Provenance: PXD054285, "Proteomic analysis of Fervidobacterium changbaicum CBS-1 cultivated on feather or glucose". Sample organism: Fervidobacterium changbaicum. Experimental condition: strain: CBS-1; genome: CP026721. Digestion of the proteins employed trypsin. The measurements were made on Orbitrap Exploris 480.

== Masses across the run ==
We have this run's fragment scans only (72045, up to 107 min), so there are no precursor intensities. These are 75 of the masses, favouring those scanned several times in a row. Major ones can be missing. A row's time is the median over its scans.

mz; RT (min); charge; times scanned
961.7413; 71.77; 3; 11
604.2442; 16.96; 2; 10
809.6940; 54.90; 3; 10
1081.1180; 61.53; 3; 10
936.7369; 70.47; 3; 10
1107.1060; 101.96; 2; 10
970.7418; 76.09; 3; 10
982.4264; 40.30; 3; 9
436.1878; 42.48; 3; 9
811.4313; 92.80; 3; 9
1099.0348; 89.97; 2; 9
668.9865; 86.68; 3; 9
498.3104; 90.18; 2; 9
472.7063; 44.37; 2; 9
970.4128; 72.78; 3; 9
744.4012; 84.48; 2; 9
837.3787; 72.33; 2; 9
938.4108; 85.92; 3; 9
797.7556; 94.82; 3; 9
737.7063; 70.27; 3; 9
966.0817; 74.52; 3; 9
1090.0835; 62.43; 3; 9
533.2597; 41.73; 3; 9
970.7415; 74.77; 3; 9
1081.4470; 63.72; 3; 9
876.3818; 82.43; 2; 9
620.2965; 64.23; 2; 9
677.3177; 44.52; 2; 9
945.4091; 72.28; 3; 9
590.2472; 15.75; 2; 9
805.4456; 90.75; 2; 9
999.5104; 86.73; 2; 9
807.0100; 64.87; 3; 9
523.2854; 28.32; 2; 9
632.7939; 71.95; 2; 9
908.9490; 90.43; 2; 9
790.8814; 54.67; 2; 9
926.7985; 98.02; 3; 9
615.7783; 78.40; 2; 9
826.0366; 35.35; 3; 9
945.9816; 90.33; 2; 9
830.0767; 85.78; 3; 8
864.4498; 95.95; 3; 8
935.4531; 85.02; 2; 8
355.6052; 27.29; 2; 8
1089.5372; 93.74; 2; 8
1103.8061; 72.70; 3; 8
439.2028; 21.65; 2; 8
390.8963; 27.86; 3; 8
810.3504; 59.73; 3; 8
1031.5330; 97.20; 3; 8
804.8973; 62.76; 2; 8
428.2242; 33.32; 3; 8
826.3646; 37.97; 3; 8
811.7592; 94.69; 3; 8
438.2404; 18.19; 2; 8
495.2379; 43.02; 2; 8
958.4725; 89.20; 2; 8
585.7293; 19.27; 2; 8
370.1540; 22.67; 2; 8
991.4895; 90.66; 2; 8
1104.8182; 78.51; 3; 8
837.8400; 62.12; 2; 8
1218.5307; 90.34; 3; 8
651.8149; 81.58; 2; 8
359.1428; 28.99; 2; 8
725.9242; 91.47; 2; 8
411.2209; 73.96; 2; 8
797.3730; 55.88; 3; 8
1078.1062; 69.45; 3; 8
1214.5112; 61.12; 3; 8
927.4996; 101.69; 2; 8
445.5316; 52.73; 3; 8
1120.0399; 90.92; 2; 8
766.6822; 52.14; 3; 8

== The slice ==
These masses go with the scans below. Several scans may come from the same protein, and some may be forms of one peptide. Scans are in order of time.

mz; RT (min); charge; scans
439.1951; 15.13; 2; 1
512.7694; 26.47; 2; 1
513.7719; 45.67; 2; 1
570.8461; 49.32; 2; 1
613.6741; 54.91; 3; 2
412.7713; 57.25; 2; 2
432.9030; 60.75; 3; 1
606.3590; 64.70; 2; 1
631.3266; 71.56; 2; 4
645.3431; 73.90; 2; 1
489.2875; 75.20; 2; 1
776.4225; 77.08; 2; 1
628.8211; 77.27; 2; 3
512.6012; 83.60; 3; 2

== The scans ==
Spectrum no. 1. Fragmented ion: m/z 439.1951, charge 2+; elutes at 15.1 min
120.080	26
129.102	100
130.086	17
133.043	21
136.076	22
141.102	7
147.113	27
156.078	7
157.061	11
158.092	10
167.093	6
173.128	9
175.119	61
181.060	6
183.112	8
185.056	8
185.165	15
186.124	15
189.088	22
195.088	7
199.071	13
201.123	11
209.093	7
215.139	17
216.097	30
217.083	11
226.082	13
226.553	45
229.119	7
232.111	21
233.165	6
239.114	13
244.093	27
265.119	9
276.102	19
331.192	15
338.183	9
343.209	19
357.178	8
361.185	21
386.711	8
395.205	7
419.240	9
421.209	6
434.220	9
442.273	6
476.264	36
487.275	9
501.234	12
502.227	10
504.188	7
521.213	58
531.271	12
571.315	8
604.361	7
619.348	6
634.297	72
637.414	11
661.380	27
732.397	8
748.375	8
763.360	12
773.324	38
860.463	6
Sequence: NELC(+57.02)GER
How sure: probable, 85%
Other possibilities: none close
Protein: Uncharacterized protein (CBS1_03155, A0ABX5QQW2)
Assignments: y5 at 634.297, y1 at 175.119, y4 at 521.213, a2 at 216.097, b2 at 244.093, y3 at 361.185, imm C(cam) at 133.043, b2-H2O at 226.082, y1-NH3 at 158.092, b3 at 357.178, y4-NH3 at 504.188

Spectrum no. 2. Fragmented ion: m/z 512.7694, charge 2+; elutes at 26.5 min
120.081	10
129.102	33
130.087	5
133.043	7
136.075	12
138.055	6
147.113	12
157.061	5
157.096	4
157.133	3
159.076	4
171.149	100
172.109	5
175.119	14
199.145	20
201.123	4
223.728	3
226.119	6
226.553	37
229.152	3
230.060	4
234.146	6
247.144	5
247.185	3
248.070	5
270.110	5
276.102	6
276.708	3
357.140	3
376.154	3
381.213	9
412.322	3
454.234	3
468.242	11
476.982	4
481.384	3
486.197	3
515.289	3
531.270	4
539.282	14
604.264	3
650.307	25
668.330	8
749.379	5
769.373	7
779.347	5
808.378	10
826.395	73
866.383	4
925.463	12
Sequence: VVGTEASFSK
How sure: confident, 99%
Other possibilities: none close
Protein: Amino acid ABC transporter substrate-binding protein (CBS1_01545, A0ABX5QQ94)
Assignments: a2 at 171.149, y8 at 826.395, y1-H2O at 129.102, y6-H2O at 650.307, b2 at 199.145, y5 at 539.282, y9 at 925.463, y1 at 147.113, y4 at 468.242, y8-H2O at 808.378, imm F at 120.081, y3 at 381.213, y6 at 668.330, y7 at 769.373, y2 at 234.146, y1-NH3 at 130.087, int(VG) at 157.096, int(GT) at 159.076, y9-H2O^2+ at 454.234

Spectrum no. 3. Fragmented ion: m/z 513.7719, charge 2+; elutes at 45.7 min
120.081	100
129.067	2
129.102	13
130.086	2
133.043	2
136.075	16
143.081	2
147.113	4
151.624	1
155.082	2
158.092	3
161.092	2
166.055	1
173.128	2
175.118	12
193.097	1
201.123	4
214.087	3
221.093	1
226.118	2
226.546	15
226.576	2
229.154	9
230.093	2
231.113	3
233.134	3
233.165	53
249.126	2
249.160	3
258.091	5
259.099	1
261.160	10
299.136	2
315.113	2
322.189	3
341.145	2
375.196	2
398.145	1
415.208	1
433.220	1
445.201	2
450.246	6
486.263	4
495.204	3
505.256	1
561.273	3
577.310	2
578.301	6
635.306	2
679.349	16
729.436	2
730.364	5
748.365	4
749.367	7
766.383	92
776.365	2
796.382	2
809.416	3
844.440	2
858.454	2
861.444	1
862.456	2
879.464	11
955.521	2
Sequence: FLSTQQFR
How sure: confident, 99%
Other possibilities: none close
Protein: Amino acid ABC transporter substrate-binding protein (CBS1_01545, A0ABX5QQ94)
Assignments: imm F at 120.081, y6 at 766.383, a2 at 233.165, y5 at 679.349, y1 at 175.118, y7 at 879.464, b2 at 261.160, y3 at 450.246, y4 at 578.301, int(LS) at 201.123, y6-H2O at 748.365, y2 at 322.189, y1-NH3 at 158.092, y4-NH3 at 561.273, int(LS-CO) at 173.128, int(STQQ) at 445.201, y7-H2O at 861.444, parent-NH3^2+ at 505.256, y3-NH3 at 433.220

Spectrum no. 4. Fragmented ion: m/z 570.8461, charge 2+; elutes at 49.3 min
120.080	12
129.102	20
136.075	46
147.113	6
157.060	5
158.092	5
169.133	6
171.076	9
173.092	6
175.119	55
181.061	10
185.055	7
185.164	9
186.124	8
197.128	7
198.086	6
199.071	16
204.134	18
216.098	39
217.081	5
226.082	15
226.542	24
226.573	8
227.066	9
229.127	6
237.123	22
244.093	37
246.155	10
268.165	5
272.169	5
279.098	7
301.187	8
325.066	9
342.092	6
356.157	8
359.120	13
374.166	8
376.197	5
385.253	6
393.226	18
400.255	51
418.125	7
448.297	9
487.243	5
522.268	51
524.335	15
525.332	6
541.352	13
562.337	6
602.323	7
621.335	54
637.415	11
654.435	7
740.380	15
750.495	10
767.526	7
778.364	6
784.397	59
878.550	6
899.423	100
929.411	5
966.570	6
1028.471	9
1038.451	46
Sequence: SGTGAILPIRR
How sure: confident, 99%
Other possibilities: none close
Protein: Uncharacterized protein (CBS1_03155, A0ABX5QQW2)
Assignments: y1 at 175.119, y4-NH3 at 524.335, y4 at 541.352, y5-NH3 at 637.415, y6-NH3 at 750.495, y8^2+ at 448.297, b5 at 374.166, b5-H2O at 356.157, y5 at 654.435, y6 at 767.526, y8-NH3 at 878.550, b10 at 966.570, parent-NH3^2+ at 562.337, b6 at 487.243, y1-NH3 at 158.092

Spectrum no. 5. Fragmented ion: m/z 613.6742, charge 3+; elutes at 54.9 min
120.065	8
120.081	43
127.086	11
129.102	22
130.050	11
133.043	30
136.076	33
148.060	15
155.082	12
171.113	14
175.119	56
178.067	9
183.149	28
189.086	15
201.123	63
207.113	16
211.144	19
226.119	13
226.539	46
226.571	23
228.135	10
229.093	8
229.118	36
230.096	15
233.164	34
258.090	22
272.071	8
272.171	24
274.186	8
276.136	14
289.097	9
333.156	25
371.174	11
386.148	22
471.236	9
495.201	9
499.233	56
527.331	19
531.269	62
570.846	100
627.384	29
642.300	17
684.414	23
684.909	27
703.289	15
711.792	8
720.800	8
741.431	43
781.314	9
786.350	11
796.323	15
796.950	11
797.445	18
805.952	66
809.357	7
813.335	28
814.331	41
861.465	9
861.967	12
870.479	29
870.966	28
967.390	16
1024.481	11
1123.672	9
Sequence: VEENNISGTGAILPIRR
How sure: confident, 99%
Other possibilities: none close
Protein: Uncharacterized protein (CBS1_03155, A0ABX5QQW2)
Assignments: y11^2+ at 570.846, y15^2+ at 805.952, a2 at 201.123, y1 at 175.119, y14^2+ at 741.431, b2 at 229.118, y12^2+ at 627.384, y16^2+ at 870.479, y13^2+ at 684.414, y10^2+ at 527.331, y15-NH3^2+ at 797.445, y16-NH3^2+ at 861.967, y15-H2O^2+ at 796.950, y16-H2O^2+ at 861.465, y11-NH3 at 1123.672

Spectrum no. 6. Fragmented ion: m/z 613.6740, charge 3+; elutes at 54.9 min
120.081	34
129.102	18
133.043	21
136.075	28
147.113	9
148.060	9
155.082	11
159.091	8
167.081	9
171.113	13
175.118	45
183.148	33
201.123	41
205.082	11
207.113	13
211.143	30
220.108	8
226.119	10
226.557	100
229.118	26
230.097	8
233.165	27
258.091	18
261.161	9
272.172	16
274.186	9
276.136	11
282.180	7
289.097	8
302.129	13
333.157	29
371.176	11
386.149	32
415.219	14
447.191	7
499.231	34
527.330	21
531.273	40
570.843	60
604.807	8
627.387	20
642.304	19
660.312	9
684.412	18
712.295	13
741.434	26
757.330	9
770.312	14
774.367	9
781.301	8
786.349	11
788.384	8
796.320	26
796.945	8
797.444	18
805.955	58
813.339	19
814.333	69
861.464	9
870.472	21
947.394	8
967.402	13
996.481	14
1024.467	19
Same precursor as scan 5 and at about the same time. Shared peaks include that scan's y1, y10^2+, y11^2+, y12^2+, y13^2+, y14^2+, y15^2+ and y16^2+.
Sequence: VEENNISGTGAILPIRR
How sure: confident, 99%
Other possibilities: none close
Protein: Uncharacterized protein (CBS1_03155, A0ABX5QQW2)
Assignments: y11^2+ at 570.843, y15^2+ at 805.955, y1 at 175.118, a2 at 201.123, y14^2+ at 741.434, b2 at 229.118, y10^2+ at 527.330, y16^2+ at 870.472, y12^2+ at 627.387, y13^2+ at 684.412, y15-NH3^2+ at 797.444, b7 at 786.349, y16-H2O^2+ at 861.464, y15-H2O^2+ at 796.945

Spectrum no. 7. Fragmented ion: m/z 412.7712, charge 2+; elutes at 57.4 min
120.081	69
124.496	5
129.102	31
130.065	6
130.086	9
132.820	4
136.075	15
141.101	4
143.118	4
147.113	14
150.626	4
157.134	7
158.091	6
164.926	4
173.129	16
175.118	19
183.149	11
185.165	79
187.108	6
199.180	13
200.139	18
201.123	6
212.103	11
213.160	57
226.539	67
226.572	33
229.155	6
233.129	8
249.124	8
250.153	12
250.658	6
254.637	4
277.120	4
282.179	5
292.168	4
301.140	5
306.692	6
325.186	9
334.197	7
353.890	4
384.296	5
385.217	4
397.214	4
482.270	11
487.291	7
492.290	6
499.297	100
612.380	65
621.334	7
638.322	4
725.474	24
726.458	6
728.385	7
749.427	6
Sequence: unknown

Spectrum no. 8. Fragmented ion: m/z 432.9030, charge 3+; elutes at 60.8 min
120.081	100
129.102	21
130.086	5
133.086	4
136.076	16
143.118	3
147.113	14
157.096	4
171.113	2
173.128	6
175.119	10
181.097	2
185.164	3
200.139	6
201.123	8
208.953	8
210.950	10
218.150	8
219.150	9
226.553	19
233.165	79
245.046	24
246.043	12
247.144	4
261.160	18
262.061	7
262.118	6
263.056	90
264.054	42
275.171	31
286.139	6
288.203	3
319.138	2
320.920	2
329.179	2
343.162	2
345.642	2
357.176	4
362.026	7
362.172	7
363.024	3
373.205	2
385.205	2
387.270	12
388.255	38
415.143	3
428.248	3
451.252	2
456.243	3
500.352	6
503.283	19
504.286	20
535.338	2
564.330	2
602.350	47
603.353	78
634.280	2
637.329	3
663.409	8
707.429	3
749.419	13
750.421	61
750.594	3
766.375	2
Sequence: KDNFEYIVLR
How sure: probable, 95%
Other possibilities: none close
Protein: Uncharacterized protein (CBS1_03155, A0ABX5QQW2)
Assignments: imm F at 120.081, imm Y at 136.076, y3 at 387.270, y1 at 175.119, y5 at 663.409, y4 at 500.352, y2 at 288.203, b5 at 634.280

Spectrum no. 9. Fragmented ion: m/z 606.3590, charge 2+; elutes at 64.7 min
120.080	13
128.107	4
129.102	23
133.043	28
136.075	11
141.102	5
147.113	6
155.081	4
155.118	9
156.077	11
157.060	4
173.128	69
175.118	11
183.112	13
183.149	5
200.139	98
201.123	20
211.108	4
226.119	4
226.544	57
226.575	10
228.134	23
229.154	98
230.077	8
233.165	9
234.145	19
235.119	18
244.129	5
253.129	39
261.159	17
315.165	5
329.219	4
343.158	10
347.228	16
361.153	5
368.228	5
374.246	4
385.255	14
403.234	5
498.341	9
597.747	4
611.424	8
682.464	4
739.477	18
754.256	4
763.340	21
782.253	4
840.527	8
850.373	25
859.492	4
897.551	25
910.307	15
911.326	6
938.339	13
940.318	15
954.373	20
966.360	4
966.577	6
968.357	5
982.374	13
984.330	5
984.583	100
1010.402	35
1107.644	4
Sequence: NISGTGAILPIR
How sure: confident, 99%
Other possibilities: none close
Protein: Uncharacterized protein (CBS1_03155, A0ABX5QQW2)
Assignments: y10 at 984.583, a2 at 200.139, y9 at 897.551, b2 at 228.134, y7 at 739.477, y3 at 385.255, y1 at 175.118, y4 at 498.341, y5 at 611.424, y8 at 840.527, y10-H2O at 966.577, b3 at 315.165, y3-NH3 at 368.228, b2-NH3 at 211.108, y6 at 682.464

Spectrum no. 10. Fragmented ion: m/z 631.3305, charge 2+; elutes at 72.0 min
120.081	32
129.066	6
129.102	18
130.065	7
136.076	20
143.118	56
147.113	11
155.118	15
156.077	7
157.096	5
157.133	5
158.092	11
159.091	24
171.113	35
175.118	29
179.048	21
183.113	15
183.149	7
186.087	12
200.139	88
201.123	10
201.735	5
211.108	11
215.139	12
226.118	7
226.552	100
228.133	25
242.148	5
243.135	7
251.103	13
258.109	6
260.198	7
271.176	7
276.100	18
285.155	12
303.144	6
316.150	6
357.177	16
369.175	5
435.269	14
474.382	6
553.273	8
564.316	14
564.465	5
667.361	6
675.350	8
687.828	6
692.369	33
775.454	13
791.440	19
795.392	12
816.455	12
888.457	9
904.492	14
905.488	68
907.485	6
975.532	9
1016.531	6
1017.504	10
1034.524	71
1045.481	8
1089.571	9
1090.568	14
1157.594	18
Sequence: NLENVQEFLR
How sure: confident, 99%
Other possibilities: none close
Protein: DUF72 domain-containing protein (CBS1_01250, A0ABX5QUJ2)
Assignments: a2 at 200.139, y8 at 1034.524, y7 at 905.488, y5 at 692.369, imm F at 120.081, y1 at 175.118, b2 at 228.133, y6 at 791.440, b3 at 357.177, y4 at 564.316, y3 at 435.269, int(LE-CO) at 215.139, b2-NH3 at 211.108, y1-NH3 at 158.092, y8-NH3 at 1017.504, y7-NH3 at 888.457, y5-NH3 at 675.350, int(LE) at 243.135, y2-NH3 at 271.176, int(QE) at 258.109
Further peaks fit a co-eluting peptide: AVNAESVESLLK, charge 2, m/z 630.34; its peaks: y1 at 147.113, b2 at 171.113, y2 at 260.198, b3 at 285.155, y7 at 775.454, y8 at 904.492, y9 at 975.532, y10 at 1089.571

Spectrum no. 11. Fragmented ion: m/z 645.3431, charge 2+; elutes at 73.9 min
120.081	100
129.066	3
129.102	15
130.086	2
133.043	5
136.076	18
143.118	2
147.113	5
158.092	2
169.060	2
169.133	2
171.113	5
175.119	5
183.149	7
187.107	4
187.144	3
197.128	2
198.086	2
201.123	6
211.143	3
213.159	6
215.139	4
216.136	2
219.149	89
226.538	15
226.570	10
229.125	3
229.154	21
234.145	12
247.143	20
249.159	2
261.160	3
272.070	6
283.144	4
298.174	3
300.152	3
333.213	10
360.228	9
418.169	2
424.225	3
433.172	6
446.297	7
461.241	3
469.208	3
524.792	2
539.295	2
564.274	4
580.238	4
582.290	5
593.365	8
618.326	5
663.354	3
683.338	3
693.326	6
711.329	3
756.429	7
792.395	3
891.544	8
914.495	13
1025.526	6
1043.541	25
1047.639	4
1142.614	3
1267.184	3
Sequence: FVEGTYFLVSK
How sure: confident, 99%
Other possibilities: none close
Protein: Amino acid ABC transporter substrate-binding protein (CBS1_01545, A0ABX5QQ94)
Assignments: imm F at 120.081, a2 at 219.149, y9 at 1043.541, b2 at 247.143, imm Y at 136.076, y1-H2O at 129.102, y8 at 914.495, y2 at 234.145, y3 at 333.213, int(FLV) at 360.228, y5 at 593.365, y4 at 446.297, y6 at 756.429, int(LV) at 213.159, y9-H2O at 1025.526, y1 at 147.113, int(VS) at 187.107, int(YFL) at 424.225, int(FL) at 261.160, int(GTYF) at 469.208, y10 at 1142.614, y1-NH3 at 130.086, y2-H2O at 216.136

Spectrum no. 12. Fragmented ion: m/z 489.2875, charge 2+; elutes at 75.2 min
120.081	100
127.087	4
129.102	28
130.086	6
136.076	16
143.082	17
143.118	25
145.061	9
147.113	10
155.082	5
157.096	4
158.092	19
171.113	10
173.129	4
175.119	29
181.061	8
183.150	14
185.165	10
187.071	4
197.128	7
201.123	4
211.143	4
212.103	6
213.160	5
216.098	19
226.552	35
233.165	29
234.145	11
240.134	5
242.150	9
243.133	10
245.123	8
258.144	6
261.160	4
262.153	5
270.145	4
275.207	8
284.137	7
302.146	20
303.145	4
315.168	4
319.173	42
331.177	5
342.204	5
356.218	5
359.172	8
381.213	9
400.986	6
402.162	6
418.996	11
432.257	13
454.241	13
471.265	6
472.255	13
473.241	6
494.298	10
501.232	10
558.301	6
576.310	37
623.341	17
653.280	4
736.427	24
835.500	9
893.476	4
Sequence: AAVLELFSK
How sure: confident, 99%
Other possibilities: none close
Protein: Uncharacterized protein (CBS1_03155, A0ABX5QQW2)
Assignments: imm F at 120.081, y1-H2O at 129.102, y6 at 736.427, b2 at 143.082, y5 at 623.341, y2 at 234.145, y4 at 494.298, y1 at 147.113, y7 at 835.500, y3 at 381.213, b3 at 242.150, y1-NH3 at 130.086, int(LEL) at 356.218, int(VLE) at 342.204

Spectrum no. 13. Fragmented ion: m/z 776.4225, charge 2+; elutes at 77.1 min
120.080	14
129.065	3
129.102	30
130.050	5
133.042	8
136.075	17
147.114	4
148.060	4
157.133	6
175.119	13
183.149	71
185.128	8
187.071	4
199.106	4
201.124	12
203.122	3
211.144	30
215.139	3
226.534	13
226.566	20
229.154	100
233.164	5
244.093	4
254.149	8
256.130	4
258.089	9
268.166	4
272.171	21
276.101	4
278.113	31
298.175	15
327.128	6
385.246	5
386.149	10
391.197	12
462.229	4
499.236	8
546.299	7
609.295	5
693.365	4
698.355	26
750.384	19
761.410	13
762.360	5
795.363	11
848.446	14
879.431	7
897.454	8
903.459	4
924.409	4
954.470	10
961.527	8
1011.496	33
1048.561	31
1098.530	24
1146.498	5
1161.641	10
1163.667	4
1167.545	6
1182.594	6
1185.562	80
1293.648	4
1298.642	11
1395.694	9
Sequence: YNLISLSPTISSTR
How sure: confident, 98%
Other possibilities: none close
Protein: Amino acid ABC transporter substrate-binding protein (CBS1_01545, A0ABX5QQ94)
Assignments: b2 at 278.113, y10 at 1048.561, imm Y at 136.075, y8 at 848.446, y1 at 175.119, y7 at 761.410, b3 at 391.197, y11 at 1161.641, y9 at 961.527

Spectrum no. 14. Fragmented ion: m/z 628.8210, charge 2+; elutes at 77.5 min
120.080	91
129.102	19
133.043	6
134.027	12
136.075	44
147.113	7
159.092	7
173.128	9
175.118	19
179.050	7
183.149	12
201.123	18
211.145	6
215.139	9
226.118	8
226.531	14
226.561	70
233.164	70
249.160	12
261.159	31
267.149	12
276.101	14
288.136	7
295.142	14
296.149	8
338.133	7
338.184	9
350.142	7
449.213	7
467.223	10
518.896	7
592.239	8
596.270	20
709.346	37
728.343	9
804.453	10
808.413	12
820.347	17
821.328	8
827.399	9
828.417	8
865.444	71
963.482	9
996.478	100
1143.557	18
Sequence: IFMGVIEEYR
How sure: confident, 99%
Other possibilities: none close
Protein: Uncharacterized protein (CBS1_03155, A0ABX5QQW2)
Assignments: y8 at 996.478, imm F at 120.080, y7 at 865.444, a2 at 233.164, imm Y at 136.075, y5 at 709.346, b2 at 261.159, y4 at 596.270, y1 at 175.118, y9 at 1143.557, y6 at 808.413, y3 at 467.223, y2 at 338.184, b4 at 449.213, int(MGV) at 288.136

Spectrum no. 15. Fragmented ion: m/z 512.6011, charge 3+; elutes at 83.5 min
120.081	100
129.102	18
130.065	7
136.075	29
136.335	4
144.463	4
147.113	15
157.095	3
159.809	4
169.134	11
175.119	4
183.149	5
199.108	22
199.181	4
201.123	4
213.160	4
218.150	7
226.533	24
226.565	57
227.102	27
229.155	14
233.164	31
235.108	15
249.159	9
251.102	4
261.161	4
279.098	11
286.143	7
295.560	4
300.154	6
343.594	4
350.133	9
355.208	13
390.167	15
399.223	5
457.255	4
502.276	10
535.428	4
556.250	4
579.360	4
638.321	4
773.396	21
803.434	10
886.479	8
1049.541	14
Sequence: LFPEYLGDVFHAK
How sure: confident, 99%
Other possibilities: none close
Protein: Uncharacterized protein (CBS1_03155, A0ABX5QQW2)
Assignments: imm F at 120.081, a2 at 233.164, imm Y at 136.075, int(PE) at 227.102, int(PE-CO) at 199.108, y7 at 773.396, y1-H2O at 129.102, int(PEY) at 390.167, y1 at 147.113, y9 at 1049.541, y3 at 355.208, y4 at 502.276, y8 at 886.479, y2 at 218.150, y2-NH3 at 201.123, b2 at 261.161, y11^2+ at 638.321

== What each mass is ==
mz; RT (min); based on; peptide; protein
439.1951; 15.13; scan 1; NELC(+57.02)GER; Uncharacterized protein (A0ABX5QQW2)
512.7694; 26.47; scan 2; VVGTEASFSK; Amino acid ABC transporter substrate-binding protein (A0ABX5QQ94)
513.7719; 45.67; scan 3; FLSTQQFR; Amino acid ABC transporter substrate-binding protein (A0ABX5QQ94)
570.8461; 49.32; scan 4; SGTGAILPIRR; Uncharacterized protein (A0ABX5QQW2)
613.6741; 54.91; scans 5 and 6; VEENNISGTGAILPIRR; Uncharacterized protein (A0ABX5QQW2)
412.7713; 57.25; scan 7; unlabelled; -
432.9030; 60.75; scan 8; KDNFEYIVLR; Uncharacterized protein (A0ABX5QQW2)
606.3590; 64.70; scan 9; NISGTGAILPIR; Uncharacterized protein (A0ABX5QQW2)
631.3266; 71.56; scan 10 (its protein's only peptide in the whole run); NLENVQEFLR; DUF72 domain-containing protein (A0ABX5QUJ2) (rests on one peptide)
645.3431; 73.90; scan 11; FVEGTYFLVSK; Amino acid ABC transporter substrate-binding protein (A0ABX5QQ94)
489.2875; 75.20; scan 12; AAVLELFSK; Uncharacterized protein (A0ABX5QQW2)
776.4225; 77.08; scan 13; YNLISLSPTISSTR; Amino acid ABC transporter substrate-binding protein (A0ABX5QQ94)
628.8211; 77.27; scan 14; IFMGVIEEYR; Uncharacterized protein (A0ABX5QQW2)
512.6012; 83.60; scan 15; LFPEYLGDVFHAK; Uncharacterized protein (A0ABX5QQW2)

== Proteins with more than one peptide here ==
- Scans 1, 4, 5, 6, 8, 9, 12, 14 and 15: 8 peptides of Uncharacterized protein (CBS1_03155, A0ABX5QQW2). These scans cover residues 10-36, 43-52, 86-94 and 112-131 of its 177 residues.
- Scans 2, 3, 11 and 13: 4 peptides of Amino acid ABC transporter substrate-binding protein (CBS1_01545, A0ABX5QQ94). These scans cover residues 92-105, 209-218, 227-237 and 261-268 of its 308 residues.